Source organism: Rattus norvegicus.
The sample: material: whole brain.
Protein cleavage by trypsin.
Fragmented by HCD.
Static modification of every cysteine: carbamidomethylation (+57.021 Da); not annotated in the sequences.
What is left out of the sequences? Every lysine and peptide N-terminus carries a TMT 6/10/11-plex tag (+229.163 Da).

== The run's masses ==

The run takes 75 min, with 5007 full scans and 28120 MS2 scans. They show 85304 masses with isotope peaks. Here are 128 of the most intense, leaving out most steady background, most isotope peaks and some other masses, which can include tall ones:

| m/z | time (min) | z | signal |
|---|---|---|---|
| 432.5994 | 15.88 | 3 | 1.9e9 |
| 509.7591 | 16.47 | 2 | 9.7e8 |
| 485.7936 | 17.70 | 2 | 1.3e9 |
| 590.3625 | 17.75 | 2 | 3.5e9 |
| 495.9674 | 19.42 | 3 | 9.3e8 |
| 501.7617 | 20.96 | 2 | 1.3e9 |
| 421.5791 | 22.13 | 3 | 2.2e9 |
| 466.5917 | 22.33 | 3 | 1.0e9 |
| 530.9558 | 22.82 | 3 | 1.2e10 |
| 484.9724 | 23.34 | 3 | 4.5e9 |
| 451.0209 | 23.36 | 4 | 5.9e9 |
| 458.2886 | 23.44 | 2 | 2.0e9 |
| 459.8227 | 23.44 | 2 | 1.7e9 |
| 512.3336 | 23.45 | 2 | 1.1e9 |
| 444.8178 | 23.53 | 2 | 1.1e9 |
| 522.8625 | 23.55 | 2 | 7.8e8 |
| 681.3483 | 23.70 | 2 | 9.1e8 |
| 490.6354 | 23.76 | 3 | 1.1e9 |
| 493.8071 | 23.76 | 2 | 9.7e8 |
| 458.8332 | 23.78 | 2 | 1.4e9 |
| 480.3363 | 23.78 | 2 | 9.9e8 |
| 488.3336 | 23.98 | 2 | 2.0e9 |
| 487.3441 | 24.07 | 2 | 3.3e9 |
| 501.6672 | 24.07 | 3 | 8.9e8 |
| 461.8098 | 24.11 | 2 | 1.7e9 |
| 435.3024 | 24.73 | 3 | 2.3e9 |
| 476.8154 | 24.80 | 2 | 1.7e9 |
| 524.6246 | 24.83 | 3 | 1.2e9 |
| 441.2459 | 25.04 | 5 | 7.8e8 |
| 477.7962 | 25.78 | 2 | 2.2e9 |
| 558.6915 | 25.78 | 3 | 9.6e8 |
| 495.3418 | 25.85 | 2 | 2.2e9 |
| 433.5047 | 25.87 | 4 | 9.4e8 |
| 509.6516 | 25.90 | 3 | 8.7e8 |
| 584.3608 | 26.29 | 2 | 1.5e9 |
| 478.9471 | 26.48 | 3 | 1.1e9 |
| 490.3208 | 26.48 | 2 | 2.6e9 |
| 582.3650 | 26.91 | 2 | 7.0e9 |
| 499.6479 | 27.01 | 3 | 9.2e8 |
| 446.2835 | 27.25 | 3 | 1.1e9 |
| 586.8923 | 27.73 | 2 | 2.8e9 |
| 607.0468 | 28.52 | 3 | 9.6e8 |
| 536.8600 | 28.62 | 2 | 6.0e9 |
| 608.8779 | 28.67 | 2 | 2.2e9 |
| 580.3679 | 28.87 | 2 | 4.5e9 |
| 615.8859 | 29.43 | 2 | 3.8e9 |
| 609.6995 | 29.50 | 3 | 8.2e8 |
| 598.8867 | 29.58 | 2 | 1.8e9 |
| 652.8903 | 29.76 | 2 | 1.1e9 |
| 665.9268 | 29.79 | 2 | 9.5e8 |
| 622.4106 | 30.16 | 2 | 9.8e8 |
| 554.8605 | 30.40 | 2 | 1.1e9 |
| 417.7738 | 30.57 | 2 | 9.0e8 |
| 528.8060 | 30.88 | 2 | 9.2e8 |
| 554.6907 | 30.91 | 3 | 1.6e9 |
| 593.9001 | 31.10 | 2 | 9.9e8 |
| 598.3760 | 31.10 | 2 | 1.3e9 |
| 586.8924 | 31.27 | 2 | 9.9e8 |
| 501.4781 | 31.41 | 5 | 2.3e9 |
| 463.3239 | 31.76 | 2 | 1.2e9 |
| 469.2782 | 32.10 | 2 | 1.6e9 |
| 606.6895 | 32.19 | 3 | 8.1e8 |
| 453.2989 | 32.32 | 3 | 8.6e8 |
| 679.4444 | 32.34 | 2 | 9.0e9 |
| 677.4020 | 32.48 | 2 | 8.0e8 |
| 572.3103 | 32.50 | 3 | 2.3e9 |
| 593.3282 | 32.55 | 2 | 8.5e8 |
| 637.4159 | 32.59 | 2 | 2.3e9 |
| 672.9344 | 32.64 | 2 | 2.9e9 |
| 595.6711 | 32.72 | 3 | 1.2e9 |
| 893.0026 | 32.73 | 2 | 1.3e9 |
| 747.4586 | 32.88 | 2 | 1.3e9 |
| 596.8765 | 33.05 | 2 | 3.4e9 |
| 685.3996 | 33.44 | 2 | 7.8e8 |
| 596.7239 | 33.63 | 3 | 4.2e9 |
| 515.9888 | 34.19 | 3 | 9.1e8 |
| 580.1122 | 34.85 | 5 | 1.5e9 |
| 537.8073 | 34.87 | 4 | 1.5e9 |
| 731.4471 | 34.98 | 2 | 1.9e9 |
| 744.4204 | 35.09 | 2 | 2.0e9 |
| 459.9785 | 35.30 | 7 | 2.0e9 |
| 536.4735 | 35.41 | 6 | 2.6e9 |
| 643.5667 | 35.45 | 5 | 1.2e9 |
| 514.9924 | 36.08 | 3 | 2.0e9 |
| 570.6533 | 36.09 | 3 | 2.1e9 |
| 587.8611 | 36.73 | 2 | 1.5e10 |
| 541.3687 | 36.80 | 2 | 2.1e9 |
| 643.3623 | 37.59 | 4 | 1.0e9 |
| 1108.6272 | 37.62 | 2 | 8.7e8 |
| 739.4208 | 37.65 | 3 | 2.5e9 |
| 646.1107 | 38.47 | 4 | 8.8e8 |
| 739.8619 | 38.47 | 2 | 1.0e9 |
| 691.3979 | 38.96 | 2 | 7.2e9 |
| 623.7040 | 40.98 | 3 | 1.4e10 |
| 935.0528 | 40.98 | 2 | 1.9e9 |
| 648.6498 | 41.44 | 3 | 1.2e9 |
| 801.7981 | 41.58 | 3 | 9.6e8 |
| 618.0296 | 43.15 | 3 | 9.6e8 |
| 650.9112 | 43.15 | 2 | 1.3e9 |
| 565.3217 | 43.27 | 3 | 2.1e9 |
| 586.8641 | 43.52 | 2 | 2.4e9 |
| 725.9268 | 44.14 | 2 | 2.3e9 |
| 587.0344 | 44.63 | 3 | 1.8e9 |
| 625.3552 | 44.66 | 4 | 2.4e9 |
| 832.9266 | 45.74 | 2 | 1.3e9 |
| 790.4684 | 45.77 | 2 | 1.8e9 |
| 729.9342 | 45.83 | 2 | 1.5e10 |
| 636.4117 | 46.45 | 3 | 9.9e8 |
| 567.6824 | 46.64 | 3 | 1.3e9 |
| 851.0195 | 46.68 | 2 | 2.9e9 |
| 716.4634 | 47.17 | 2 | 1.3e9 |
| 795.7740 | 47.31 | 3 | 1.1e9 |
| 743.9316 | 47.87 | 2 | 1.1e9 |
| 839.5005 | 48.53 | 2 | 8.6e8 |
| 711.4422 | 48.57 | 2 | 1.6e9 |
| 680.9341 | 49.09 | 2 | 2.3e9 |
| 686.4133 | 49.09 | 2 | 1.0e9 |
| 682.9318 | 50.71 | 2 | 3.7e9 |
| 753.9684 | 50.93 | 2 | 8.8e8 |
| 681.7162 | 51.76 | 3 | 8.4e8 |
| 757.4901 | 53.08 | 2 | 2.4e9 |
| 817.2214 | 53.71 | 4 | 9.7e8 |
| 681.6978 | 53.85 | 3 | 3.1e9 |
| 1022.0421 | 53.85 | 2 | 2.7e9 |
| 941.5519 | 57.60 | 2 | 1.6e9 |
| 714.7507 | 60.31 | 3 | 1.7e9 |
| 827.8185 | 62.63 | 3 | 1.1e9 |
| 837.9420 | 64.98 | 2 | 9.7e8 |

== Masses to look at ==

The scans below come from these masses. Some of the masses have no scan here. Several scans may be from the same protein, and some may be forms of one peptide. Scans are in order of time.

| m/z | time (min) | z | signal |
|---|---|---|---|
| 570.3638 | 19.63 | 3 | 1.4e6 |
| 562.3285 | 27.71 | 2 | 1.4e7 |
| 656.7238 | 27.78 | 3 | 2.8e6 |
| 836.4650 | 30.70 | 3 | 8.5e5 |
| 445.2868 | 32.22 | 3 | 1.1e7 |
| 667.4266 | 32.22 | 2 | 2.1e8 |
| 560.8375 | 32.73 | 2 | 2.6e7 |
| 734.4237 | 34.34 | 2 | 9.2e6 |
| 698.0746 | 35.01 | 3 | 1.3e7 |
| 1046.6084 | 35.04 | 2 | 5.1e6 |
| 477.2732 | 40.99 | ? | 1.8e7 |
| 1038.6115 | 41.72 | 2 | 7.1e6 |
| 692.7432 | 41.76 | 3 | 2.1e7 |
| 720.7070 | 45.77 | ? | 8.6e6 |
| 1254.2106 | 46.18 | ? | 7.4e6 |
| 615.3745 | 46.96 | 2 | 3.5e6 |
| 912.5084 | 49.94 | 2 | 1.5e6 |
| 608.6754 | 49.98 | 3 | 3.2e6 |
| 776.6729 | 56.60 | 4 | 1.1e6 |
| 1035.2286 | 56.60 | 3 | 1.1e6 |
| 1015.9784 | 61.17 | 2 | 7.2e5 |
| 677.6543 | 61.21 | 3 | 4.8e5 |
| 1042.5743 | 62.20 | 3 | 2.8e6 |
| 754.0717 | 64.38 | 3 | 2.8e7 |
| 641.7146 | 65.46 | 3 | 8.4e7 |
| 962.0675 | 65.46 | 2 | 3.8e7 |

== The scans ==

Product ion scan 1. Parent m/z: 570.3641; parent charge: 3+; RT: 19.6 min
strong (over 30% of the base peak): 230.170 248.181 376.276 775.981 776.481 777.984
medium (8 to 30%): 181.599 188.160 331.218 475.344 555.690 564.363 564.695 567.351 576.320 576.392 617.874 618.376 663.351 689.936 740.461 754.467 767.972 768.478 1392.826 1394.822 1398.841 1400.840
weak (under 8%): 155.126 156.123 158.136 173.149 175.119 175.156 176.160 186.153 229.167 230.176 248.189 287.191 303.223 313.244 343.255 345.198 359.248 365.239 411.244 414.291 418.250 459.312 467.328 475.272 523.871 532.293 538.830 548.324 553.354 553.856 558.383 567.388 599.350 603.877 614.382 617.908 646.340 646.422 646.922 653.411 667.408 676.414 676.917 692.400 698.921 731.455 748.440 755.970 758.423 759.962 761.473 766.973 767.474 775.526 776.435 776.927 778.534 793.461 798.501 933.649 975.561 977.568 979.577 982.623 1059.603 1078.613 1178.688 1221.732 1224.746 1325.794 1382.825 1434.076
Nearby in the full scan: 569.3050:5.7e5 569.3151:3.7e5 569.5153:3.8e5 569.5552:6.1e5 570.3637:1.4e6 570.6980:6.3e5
Candidate: TSGTSIKTVK, high
Fragment assignments:
tag ion 230.170
a1 303.223
b1 331.218
y1-NH3 359.248
y1 376.276
b2 418.250
y4++ 467.328
b3 475.272
y2 475.344
y5++ 523.871
a4 548.324
y3-H2O 558.383
p-H2O+++ 564.363
p-H2O+++ iso1 564.695
b7++ 567.351
y6++ 567.388
b4 576.320
y3 576.392
b8++ 617.874
y7++ 617.908
b8++ iso1 618.376
y8++ 646.422
y8++ iso1 646.922
b5 663.351
b9++ 667.408
y9++ 689.936
a6 748.440
b6-H2O 758.423
b6 776.435
y4 933.649

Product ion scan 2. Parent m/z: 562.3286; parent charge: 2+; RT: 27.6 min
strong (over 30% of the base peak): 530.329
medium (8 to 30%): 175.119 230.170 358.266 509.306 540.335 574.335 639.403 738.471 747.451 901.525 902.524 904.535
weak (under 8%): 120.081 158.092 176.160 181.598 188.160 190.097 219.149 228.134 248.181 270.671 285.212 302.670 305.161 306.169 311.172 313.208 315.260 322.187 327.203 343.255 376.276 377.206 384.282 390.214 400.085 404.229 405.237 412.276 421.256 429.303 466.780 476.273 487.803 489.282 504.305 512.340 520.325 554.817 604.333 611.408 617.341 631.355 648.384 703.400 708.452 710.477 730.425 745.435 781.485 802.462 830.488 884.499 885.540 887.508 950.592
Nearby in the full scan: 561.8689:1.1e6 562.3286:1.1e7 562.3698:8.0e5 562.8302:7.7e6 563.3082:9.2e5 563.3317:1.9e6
Candidate: M[Oxidation]VQVVFR, high
Fragment assignments:
immonium F 120.081
y1-NH3 158.092
y1 175.119
tag ion 230.170
y2-NH3 305.161
y2 322.187
b1 377.206
y3-NH3 404.229
b2-CH4SO 412.276
y3 421.256
b2 476.273
y4 520.325
p-CH4SO++ 530.329
b3-CH4SO 540.335
b3 604.333
y5-NH3 631.355
b4-CH4SO 639.403
y5 648.384
b4 703.400
y6-NH3 730.425
b5-CH4SO 738.471
y6 747.451
b5 802.462
b6-CH4SO 885.540

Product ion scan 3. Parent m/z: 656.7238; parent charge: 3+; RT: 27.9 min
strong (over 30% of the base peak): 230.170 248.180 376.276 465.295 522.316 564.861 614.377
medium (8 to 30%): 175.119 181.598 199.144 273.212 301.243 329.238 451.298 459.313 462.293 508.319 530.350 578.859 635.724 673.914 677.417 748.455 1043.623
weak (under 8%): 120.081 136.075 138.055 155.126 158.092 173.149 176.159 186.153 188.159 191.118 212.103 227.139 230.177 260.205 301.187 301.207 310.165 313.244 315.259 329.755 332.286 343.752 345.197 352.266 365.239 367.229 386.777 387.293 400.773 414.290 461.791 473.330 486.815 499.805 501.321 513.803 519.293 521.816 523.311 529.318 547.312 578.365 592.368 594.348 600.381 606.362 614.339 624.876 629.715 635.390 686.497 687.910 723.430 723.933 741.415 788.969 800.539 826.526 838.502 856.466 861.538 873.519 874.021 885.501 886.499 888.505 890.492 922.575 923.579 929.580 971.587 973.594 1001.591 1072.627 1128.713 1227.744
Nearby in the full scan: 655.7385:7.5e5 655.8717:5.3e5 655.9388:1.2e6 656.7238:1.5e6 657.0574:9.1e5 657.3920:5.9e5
Candidate: VKNENIAFAM[Oxidation]K, high
Fragment assignments:
immonium F 120.081
tag ion 230.170
a1 301.243
b1 329.238
b2++ 343.752
y1 376.276
b3++ 400.773
y2-CH4SO 459.313
b4++ 465.295
b5-NH3++ 513.803
b5++ 522.316
y2 523.311
y3-CH4SO 530.350
y10+++ 547.312
b6++ 578.859
y3 594.348
b7++ 614.377
p-CH4SO+++ 635.390
p-CH4SO+++ iso1 635.724
y4-CH4SO 677.417
b2 686.497
b8++ 687.910
b9++ 723.430
b9++ iso1 723.933
y4 741.415
y5-CH4SO 748.455
b3 800.539
y6-CH4SO 861.538
b4 929.580
b5 1043.623
b7 1227.744

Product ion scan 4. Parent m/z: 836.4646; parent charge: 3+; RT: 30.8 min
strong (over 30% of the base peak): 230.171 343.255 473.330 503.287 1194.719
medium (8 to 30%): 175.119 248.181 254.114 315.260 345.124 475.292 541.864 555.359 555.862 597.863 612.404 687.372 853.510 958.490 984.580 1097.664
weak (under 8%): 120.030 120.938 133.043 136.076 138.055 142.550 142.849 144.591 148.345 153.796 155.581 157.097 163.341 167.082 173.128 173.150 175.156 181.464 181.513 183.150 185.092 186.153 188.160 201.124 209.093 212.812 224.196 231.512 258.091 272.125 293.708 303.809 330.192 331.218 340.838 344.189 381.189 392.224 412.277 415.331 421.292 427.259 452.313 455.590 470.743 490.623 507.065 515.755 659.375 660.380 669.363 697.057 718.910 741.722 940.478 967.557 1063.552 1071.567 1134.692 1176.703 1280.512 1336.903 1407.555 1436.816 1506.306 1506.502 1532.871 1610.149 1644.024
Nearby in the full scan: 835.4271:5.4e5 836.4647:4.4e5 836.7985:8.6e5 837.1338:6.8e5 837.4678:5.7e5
Candidate: LCPSPSSLGGQPLGGPGSRPK, fairly high
Fragment assignments:
immonium C(cam) 133.043
PS-CO internal 157.097
PS-H2O internal 167.082
SL-CO internal 173.128
PS internal 185.092
SL internal 201.124
tag ion 230.171
SPS-H2O internal 254.114
CP internal 258.091
SPS internal 272.125
a1 315.260
b1 343.255
CPS internal 345.124
y6-NH3++ 427.259
y2 473.330
a2 475.292
b2 503.287
y10++ 597.863
y3-NH3 612.404
a4 659.375
b4-H2O 669.363
b4 687.372
y13++ 718.910
y6-NH3 853.510
b7-H2O 940.478
b7 958.490
y8-NH3 967.557
y8 984.580
b8 1071.567
y9 1097.664
y10-H2O 1176.703
y10 1194.719
y13 1436.816
y14-NH3 1532.871

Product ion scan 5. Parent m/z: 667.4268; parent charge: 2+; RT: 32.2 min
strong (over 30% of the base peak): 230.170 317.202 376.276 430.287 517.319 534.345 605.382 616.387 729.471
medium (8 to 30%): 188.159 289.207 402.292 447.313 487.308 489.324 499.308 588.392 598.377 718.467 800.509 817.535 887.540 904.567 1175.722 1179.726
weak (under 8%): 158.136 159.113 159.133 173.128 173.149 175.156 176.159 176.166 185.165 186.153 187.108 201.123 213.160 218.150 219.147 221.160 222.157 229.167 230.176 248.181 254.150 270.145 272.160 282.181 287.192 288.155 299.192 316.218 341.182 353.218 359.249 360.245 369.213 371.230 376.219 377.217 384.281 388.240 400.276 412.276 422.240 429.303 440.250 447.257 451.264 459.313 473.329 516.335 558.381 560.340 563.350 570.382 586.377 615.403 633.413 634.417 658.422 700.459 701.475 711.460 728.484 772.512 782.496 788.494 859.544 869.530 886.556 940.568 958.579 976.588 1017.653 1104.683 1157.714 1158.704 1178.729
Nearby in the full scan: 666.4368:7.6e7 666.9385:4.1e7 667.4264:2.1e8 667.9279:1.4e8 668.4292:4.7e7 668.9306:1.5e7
Candidate: SLSVIASAK, high
Fragment assignments:
SV-CO internal 159.113
LS-CO internal 173.128
VI-CO internal 185.165
SV internal 187.108
LS internal 201.123
VI internal 213.160
tag ion 230.170
IAS-H2O internal 254.150
IAS internal 272.160
a1 289.207
b1 317.202
y1-NH3 359.249
SVIA internal 371.230
y1 376.276
a2 402.292
b2-H2O 412.276
y2-H2O 429.303
b2 430.287
y2 447.313
a3 489.324
b3-H2O 499.308
y3-H2O 516.335
b3 517.319
y3 534.345
a4 588.392
b4-H2O 598.377
y4 605.382
b4 616.387
p-H2O++ 658.422
y5-H2O 700.459
a5 701.475
b5-H2O 711.460
y5 718.467
b5 729.471
a6 772.512
b6-H2O 782.496
b6 800.509
y6 817.535
a7 859.544
b7-H2O 869.530
y7-H2O 886.556
b7 887.540
y7 904.567
b8-H2O 940.568
b8 958.579
y8 1017.653

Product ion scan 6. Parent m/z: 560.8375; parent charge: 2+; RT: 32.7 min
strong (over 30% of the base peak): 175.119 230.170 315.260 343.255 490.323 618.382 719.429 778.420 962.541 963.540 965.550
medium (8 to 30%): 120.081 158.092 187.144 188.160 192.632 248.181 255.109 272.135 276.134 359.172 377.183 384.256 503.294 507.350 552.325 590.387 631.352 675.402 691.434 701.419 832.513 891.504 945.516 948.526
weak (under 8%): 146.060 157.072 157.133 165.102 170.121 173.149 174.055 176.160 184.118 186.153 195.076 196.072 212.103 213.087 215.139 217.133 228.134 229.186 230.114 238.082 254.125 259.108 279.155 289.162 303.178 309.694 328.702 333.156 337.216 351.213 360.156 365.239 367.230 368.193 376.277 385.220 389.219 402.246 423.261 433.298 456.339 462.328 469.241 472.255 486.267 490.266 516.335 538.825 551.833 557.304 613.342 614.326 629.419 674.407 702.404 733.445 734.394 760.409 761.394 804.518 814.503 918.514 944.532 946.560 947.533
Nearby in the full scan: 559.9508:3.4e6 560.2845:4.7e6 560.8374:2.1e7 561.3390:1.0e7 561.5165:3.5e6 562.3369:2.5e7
Candidate: IFQTLNR, high
Fragment assignments:
immonium F 120.081
y1-NH3 158.092
y1 175.119
TL-CO internal 187.144
QT-H2O internal 212.103
TL internal 215.139
LN internal 228.134
QT internal 230.114
tag ion 230.170
y2-NH3 272.135
FQ internal 276.134
y2 289.162
a1 315.260
b1 343.255
FQT-H2O internal 359.172
FQT internal 377.183
y3-NH3 385.220
y3 402.246
a2 462.328
y4-NH3 486.267
FQTL internal 490.266
b2 490.323
y4 503.294
p-H2O++ 551.833
p-NH3++ 552.325
a3 590.387
y5-H2O 613.342
y5-NH3 614.326
b3 618.382
y5 631.352
a4 691.434
b4-H2O 701.419
b4-NH3 702.404
b4 719.429
y6-H2O 760.409
y6-NH3 761.394
y6 778.420
a5 804.518
b5-H2O 814.503
b5 832.513
b6 946.560

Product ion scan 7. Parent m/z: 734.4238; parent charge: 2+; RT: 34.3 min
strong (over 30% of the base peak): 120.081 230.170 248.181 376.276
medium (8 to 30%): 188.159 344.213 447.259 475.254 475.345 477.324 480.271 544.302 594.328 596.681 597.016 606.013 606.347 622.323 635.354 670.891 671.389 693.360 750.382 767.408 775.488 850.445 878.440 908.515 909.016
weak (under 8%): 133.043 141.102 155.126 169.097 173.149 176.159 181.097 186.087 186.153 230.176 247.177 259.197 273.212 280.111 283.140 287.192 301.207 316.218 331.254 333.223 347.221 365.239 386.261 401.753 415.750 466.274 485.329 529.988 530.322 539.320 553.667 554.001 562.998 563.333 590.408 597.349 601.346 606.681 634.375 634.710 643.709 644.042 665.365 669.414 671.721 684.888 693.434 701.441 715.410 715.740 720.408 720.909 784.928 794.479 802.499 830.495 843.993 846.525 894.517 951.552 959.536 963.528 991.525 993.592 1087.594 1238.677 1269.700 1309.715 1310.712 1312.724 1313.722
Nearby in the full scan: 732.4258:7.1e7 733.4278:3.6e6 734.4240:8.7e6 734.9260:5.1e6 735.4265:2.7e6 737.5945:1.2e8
Candidate: GGMFAGQLTK, high
Fragment assignments:
immonium F 120.081
tag ion 230.170
a1 259.197
b1 287.192
a2 316.218
b2 344.213
y1 376.276
a3 447.259
b3 475.254
y2 477.324
y3 590.408
a4 594.328
b4 622.323
a5 665.365
b5 693.360
y4-NH3 701.441
b6 750.382
y5 775.488
y6 846.525
a7 850.445
b7 878.440
a8 963.528
b8 991.525
y7 993.592

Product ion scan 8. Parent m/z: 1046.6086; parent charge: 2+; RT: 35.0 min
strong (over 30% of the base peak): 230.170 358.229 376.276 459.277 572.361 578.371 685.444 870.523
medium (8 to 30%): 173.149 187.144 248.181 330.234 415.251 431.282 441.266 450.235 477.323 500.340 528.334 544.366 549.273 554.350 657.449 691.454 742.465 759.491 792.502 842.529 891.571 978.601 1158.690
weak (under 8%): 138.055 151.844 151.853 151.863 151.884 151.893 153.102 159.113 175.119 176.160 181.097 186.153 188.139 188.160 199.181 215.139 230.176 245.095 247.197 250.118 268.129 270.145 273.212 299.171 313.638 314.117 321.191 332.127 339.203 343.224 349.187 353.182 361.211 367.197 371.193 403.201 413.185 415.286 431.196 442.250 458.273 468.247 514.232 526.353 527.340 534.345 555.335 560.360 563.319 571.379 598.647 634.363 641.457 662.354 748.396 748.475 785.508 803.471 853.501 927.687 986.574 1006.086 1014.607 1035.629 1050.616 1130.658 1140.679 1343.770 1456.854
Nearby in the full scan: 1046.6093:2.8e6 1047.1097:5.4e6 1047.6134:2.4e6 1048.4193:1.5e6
Candidate: QTIIGQPM[Oxidation]SVTITTK, high
Fragment assignments:
TI-CO internal 187.144
TI internal 215.139
tag ion 230.170
PM[Oxidation] internal 245.095
IGQ internal 299.171
PM[Oxidation]S-H2O internal 314.117
a1 330.234
PM[Oxidation]S internal 332.127
b1 358.229
y1 376.276
PM[Oxidation]SV internal 431.196
a2 431.282
b2-H2O 441.266
b2-NH3 442.250
b2 459.277
y2 477.323
a3 544.366
b3-H2O 554.350
b3-NH3 555.335
y3-H2O 560.360
y8++ 563.319
b3 572.361
y3 578.371
a4 657.449
b4 685.444
y4 691.454
b5 742.465
y5 792.502
a6 842.529
b6-NH3 853.501
b6 870.523
y6 891.571
y7 978.601
p-CH4SO++ 1014.607
b8-CH4SO 1050.616
y9-CH4SO 1158.690
y11-CH4SO 1343.770
y12-CH4SO 1456.854

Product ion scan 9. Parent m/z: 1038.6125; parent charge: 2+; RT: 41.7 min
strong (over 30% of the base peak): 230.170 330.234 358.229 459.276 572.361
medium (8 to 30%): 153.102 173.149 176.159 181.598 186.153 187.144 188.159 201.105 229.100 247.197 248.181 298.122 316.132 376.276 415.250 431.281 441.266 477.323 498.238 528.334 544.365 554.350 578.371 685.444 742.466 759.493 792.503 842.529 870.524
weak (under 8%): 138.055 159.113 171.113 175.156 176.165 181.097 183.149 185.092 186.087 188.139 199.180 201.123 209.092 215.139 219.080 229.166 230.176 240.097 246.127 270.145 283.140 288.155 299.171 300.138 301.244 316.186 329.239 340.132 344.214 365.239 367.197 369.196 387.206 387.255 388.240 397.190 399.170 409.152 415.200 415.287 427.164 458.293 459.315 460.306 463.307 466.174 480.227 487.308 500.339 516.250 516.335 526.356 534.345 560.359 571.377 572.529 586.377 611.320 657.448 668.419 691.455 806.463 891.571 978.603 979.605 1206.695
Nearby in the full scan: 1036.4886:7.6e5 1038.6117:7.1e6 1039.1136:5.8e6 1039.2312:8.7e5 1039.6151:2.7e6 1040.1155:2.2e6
Compared with scan 8, the neutral mass is about 15.99 Da lighter. Recurring here: that scan's b6, y1, y2, y3, y4, y5, y6 and y7.
Candidate: QTIIGQPMSVTITTK, high
Fragment assignments:
IG internal 171.113
GQ internal 186.087
TI-CO internal 187.144
PM-CO internal 201.105
VT internal 201.123
TI internal 215.139
MS internal 219.080
PM internal 229.100
tag ion 230.170
SVT-H2O internal 270.145
GQP internal 283.140
SVT internal 288.155
PMS-H2O internal 298.122
IGQ internal 299.171
PMS internal 316.132
TIT internal 316.186
a1 330.234
b1 358.229
y1 376.276
PMSV internal 415.200
a2 431.281
b2-H2O 441.266
b2 459.276
y2-H2O 459.315
y2 477.323
PMSVT internal 516.250
a3 544.365
b3-H2O 554.350
y3-H2O 560.359
b3 572.361
y3 578.371
a4 657.448
b4-NH3 668.419
b4 685.444
y4 691.455
b5 742.466
y5 792.503
a6 842.529
b6 870.524
y6 891.571
y7 978.603
y9 1206.695

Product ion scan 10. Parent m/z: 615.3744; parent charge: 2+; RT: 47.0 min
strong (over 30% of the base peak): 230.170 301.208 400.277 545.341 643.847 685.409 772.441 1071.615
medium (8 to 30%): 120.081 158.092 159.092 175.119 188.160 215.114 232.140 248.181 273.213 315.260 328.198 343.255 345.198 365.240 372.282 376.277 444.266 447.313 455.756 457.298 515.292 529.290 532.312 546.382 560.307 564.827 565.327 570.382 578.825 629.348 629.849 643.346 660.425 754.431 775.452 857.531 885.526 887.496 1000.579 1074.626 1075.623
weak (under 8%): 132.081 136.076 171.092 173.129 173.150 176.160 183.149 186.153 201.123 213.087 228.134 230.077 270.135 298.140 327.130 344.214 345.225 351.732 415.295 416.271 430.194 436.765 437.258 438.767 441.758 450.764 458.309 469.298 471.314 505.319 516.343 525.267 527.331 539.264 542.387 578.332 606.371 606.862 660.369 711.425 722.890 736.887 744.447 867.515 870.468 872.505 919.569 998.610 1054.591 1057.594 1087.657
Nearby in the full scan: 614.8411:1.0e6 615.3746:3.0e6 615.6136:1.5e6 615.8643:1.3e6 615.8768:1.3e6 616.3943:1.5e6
Candidate: LNLDSIIGR, high
Fragment assignments:
y1-NH3 158.092
y1 175.119
y2-NH3 215.114
tag ion 230.170
y2 232.140
a1 315.260
y3-NH3 328.198
b1 343.255
y3 345.225
NLDS internal 430.194
b2 457.298
y4 458.309
y5-H2O 527.331
a3 542.387
y5 545.341
b3 570.382
p-H2O++ 606.371
p-NH3++ 606.862
y6-NH3 643.346
y6 660.369
b4 685.409
a5 744.447
b5-H2O 754.431
b5 772.441
a6 857.531
b6-H2O 867.515
y8-NH3 870.468
b6 885.526
y8 887.496
b7 998.610

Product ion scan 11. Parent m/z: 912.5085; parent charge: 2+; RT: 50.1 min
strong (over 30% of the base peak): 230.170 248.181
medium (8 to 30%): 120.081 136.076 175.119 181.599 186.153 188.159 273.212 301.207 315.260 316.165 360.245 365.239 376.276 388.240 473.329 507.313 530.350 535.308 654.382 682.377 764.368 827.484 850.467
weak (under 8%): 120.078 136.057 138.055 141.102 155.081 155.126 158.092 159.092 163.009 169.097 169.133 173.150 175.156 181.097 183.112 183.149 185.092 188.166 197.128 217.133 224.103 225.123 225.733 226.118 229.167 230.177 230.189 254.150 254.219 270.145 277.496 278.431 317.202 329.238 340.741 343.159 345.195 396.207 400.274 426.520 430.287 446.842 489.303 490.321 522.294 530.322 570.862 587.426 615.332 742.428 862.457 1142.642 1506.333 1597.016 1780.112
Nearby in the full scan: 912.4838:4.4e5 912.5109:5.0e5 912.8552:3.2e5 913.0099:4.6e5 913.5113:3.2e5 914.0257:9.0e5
Candidate: ASFFPAFPAEGPK, high
Fragment assignments:
immonium F 120.081
tag ion 230.170
a1 273.212
b1 301.207
FPA internal 316.165
a2 360.245
y1 376.276
b2 388.240
y2 473.329
a3 507.313
y3 530.350
b3 535.308
a4 654.382
b4 682.377
y6 827.484
b6 850.467
y9 1142.642

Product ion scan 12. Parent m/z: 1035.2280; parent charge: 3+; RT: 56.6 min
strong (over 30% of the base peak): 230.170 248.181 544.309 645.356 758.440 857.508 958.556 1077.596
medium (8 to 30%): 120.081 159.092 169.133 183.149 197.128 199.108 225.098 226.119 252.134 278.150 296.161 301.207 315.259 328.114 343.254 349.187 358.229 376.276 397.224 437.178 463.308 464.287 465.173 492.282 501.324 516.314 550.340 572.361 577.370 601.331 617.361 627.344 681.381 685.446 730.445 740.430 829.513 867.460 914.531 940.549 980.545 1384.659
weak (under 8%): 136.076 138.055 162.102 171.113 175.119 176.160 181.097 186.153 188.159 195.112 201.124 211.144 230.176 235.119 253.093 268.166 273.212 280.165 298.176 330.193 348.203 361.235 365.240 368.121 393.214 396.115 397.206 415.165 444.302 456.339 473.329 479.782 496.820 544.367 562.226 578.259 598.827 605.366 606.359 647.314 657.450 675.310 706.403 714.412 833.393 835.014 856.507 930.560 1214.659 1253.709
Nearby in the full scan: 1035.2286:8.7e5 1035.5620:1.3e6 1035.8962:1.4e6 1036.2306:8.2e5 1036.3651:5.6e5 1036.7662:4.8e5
Candidate: AGWTIVTPPTPVIPDDHPLWMSSK, high
Fragment assignments:
immonium W 159.092
PV-CO internal 169.133
TP-CO internal 171.113
TP-H2O internal 181.097
IP-CO internal 183.149
PP internal 195.112
PV internal 197.128
TP internal 199.108
VT internal 201.124
IP internal 211.144
DH-CO internal 225.098
tag ion 230.170
HP internal 235.119
DH internal 253.093
a1 273.212
TPP-H2O internal 278.150
VTP-H2O internal 280.165
TPP internal 296.161
VTP internal 298.176
b1 301.207
PDD internal 328.114
HPL internal 348.203
b2 358.229
DDH internal 368.121
y1 376.276
PPTP internal 393.214
TPPT internal 397.206
PLW internal 397.224
y2 463.308
PDDH internal 465.173
PPTPV internal 492.282
a3 516.314
b3 544.309
y3 550.340
PDDHP internal 562.226
y8-H2O++ 598.827
PPTPVI internal 605.366
a4 617.361
b4-H2O 627.344
b4 645.356
PDDHPL internal 675.310
y4 681.381
a5 730.445
b5-H2O 740.430
b5 758.440
a6 829.513
b6 857.508
y5 867.460
a7 930.560
b7-H2O 940.549
b7 958.556
y6 980.545
y7 1077.596
y8 1214.659
b10 1253.709

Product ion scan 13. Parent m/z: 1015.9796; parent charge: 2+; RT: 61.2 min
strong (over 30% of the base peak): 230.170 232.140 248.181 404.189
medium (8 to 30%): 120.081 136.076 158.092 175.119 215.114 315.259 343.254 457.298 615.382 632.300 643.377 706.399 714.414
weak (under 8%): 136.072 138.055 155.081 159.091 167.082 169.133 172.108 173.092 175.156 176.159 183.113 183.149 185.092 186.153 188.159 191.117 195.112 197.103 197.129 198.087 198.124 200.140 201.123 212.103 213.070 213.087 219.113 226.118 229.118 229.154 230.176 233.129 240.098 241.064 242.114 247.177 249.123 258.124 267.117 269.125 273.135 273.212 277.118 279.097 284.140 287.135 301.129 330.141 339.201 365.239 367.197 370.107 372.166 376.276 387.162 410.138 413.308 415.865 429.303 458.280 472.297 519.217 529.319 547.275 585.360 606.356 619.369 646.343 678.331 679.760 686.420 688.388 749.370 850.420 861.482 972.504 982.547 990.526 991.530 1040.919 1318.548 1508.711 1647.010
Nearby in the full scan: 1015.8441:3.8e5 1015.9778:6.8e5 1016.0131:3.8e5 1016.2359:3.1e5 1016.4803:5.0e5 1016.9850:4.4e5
Candidate: LNWAFEMYDLDGDGR, high
Fragment assignments:
immonium F 120.081
immonium Y 136.076
y1-NH3 158.092
immonium W 159.091
y1 175.119
AF-CO internal 191.117
DL-CO internal 201.123
y2-NH3 215.114
AF internal 219.113
DL internal 229.118
tag ion 230.170
y2 232.140
FE-CO internal 249.123
WA internal 258.124
NW-CO internal 273.135
FE internal 277.118
YD internal 279.097
NW internal 301.129
a1 315.259
y3-NH3 330.141
b1 343.254
NWA internal 372.166
y4-NH3 387.162
y4 404.189
MYD internal 410.138
a2 429.303
b2 457.298
y5 519.217
a3 615.382
y6 632.300
b3 643.377
a4 686.420
b4 714.414
b5 861.482
b6 990.526
b6 iso1 991.530

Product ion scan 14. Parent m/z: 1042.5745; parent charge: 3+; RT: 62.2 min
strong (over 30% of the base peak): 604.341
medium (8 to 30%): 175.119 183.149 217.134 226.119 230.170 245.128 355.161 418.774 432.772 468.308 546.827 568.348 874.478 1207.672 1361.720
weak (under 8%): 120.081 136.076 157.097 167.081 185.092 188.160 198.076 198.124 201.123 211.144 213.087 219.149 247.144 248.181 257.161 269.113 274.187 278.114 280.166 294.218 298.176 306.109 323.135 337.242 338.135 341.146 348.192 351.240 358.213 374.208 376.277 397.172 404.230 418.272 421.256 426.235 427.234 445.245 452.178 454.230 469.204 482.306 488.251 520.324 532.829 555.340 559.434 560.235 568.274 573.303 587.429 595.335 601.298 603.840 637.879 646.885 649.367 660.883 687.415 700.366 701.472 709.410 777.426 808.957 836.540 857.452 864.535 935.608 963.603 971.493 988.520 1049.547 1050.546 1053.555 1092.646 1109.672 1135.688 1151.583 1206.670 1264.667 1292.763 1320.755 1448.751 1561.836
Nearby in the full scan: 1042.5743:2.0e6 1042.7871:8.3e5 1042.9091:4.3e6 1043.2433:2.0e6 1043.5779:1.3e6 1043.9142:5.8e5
Candidate: KNYVEDIPFLSPIYNPQEVFVR, high
Fragment assignments:
immonium F 120.081
immonium Y 136.076
SP-CO internal 157.097
SP-H2O internal 167.081
y1 175.119
IP-CO internal 183.149
SP internal 185.092
PQ-CO internal 198.124
LS internal 201.123
IP internal 211.144
PF-CO internal 217.134
VF-CO internal 219.149
PQ internal 226.119
tag ion 230.170
PF internal 245.128
VF internal 247.144
y2-NH3 257.161
y2 274.187
NY internal 278.114
LSP-H2O internal 280.166
b1++ 294.218
LSP internal 298.176
FLS internal 348.192
b2++ 351.240
PQE internal 355.161
IPF internal 358.213
PIY internal 374.208
y3-NH3 404.230
y3 421.256
b3++ 432.772
PFLS internal 445.245
PQEV internal 454.230
NPQE internal 469.204
b4++ 482.306
PIYN internal 488.251
y4 520.324
b5++ 546.827
a1 559.434
b1 587.429
b6-H2O++ 595.335
PQEVF internal 601.298
b6++ 604.341
y5 649.367
b7++ 660.883
PQEVFV internal 700.366
b2 701.472
b8++ 709.410
y6 777.426
a3 836.540
y7-NH3 857.452
b3 864.535
y7 874.478
a4 935.608
b4 963.603
y8-NH3 971.493
y8 988.520
b5 1092.646
y9 1151.583
b6 1207.672
y10 1264.667
a7 1292.763
b7 1320.755
y11 1361.720
y12 1448.751
y13 1561.836

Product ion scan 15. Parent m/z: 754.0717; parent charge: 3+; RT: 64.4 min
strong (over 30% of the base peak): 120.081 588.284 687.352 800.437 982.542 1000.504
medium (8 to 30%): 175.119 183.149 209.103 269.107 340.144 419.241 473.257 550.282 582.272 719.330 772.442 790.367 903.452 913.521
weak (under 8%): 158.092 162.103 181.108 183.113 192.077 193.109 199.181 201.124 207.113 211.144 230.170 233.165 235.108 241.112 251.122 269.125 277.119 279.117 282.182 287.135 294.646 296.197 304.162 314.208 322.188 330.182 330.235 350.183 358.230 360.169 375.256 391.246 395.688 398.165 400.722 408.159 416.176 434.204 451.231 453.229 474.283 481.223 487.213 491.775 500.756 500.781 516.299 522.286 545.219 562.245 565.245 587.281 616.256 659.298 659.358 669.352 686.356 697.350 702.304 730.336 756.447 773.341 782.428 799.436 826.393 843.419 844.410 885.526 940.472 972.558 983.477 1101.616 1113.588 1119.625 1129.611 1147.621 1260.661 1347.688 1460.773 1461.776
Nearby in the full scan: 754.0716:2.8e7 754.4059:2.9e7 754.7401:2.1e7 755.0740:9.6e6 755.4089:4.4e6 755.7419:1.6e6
Candidate: QDDVLISFLPLAHMFER, high
Fragment assignments:
immonium F 120.081
y1-NH3 158.092
y1 175.119
AH-CO internal 181.108
IS-H2O internal 183.113
LP-CO internal 183.149
IS internal 201.124
SF-CO internal 207.113
AH internal 209.103
LP internal 211.144
tag ion 230.170
SF internal 235.108
HM-CO internal 241.112
MF-CO internal 251.122
HM internal 269.107
FE internal 277.119
MF internal 279.117
PLA internal 282.182
y2-NH3 287.135
LIS-H2O internal 296.197
y2 304.162
LIS internal 314.208
LAH internal 322.188
a1 330.235
AHM internal 340.144
b1 358.230
y5++ 360.169
y6++ 395.688
MFE internal 408.159
HMF internal 416.176
PLAH internal 419.241
y3-NH3 434.204
y3 451.231
LAHM internal 453.229
b2 473.257
AHMF internal 487.213
y8++ 500.756
HMFE internal 545.219
PLAHM internal 550.282
y4-NH3 565.245
y4 582.272
b3 588.284
a4 659.358
b4 687.352
PLAHMF internal 697.350
y5-NH3 702.304
y5 719.330
a5 772.442
y6-NH3 773.341
b5-H2O 782.428
y6 790.367
b5 800.437
a6 885.526
y7 903.452
b6 913.521
b7-H2O 982.542
y8-NH3 983.477
y8 1000.504
y9 1113.588
a8 1119.625
b8-H2O 1129.611
b8 1147.621
y10 1260.661
y11 1347.688
y12 1460.773
y12 iso1 1461.776

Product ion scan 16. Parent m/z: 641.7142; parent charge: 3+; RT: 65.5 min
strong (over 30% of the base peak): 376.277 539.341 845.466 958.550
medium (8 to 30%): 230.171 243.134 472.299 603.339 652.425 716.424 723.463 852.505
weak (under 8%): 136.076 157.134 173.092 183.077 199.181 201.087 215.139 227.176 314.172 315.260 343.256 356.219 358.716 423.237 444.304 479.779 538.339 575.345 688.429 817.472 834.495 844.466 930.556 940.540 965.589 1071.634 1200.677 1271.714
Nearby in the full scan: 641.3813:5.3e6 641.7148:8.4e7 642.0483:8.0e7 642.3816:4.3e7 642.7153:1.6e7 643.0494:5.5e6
Candidate: LEMLEIIEAIYK, high
Fragment assignments:
immonium Y 136.076
EA-CO internal 173.092
EA-H2O internal 183.077
II-CO internal 199.181
EA internal 201.087
LE-CO internal 215.139
II internal 227.176
tag ion 230.171
LE internal 243.134
IEA internal 314.172
a1 315.260
b1 343.256
LEI internal 356.219
y1 376.277
a2 444.304
b2 472.299
y2 539.341
a3 575.345
b3 603.339
y3 652.425
a4 688.429
b4 716.424
y4 723.463
a5 817.472
y5-H2O 834.495
b5 845.466
y5 852.505
a6 930.556
b6-H2O 940.540
b6 958.550
y6 965.589
b7 1071.634
b8 1200.677
b9 1271.714

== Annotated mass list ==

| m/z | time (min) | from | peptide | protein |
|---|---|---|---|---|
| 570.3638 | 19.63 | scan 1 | TSGTSIKTVK | Atp5f1e |
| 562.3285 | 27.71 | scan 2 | M[Oxidation]VQVVFR | Acp6 |
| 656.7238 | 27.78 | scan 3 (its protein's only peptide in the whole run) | VKNENIAFAM[Oxidation]K | Prkg2 (rests on one peptide) |
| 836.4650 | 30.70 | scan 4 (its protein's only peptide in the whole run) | LCPSPSSLGGQPLGGPGSRPK | Cacna1g (rests on one peptide) |
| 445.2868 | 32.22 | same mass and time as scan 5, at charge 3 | SLSVIASAK | Gpr158 |
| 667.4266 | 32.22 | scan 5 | SLSVIASAK | Gpr158 |
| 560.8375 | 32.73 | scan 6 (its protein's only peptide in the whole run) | IFQTLNR | Ubac1 (rests on one peptide) |
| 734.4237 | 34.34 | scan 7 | GGMFAGQLTK | Acp6 |
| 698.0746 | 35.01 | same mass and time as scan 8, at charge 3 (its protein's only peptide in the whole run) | QTIIGQPM[Oxidation]SVTITTK | Trim2 (rests on one peptide) |
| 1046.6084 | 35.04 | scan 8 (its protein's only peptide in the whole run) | QTIIGQPM[Oxidation]SVTITTK | Trim2 (rests on one peptide) |
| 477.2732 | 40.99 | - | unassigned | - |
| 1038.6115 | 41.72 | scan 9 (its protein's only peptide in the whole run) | QTIIGQPMSVTITTK | Trim2 (rests on one peptide) |
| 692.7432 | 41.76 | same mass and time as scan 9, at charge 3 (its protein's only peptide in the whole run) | QTIIGQPMSVTITTK | Trim2 (rests on one peptide) |
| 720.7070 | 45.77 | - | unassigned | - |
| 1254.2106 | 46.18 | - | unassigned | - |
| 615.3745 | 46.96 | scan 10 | LNLDSIIGR | Ppp1ca |
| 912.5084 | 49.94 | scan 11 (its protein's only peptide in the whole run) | ASFFPAFPAEGPK | Ncor2 (rests on one peptide) |
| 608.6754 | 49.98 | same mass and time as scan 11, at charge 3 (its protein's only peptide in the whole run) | ASFFPAFPAEGPK | Ncor2 (rests on one peptide) |
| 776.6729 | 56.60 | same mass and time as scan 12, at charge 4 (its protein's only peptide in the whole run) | AGWTIVTPPTPVIPDDHPLWMSSK | Gatm (rests on one peptide) |
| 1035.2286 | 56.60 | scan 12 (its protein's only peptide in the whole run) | AGWTIVTPPTPVIPDDHPLWMSSK | Gatm (rests on one peptide) |
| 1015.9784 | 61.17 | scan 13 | LNWAFEMYDLDGDGR | Hpcal4 |
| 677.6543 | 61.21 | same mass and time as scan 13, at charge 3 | LNWAFEMYDLDGDGR | Hpcal4 |
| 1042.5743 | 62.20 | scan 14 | KNYVEDIPFLSPIYNPQEVFVR | Acp6 |
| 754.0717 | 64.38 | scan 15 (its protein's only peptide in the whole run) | QDDVLISFLPLAHMFER | a variant or close relative of Acsl6 (rests on one peptide) |
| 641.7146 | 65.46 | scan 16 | LEMLEIIEAIYK | Hpcal4 |
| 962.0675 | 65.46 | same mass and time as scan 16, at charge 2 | LEMLEIIEAIYK | Hpcal4 |

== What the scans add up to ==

- Scans 2, 7 and 14: 3 peptides of Lysophosphatidic acid phosphatase type 6 (Acp6, F6Q1U6). These scans cover residues 40-46, 105-114 and 129-150 of its 413 residues.
- Scans 13 and 16: 2 peptides of Hippocalcin-like protein 4 (Hpcal4, P35332). These scans cover residues 101-115 and 119-130 of its 191 residues.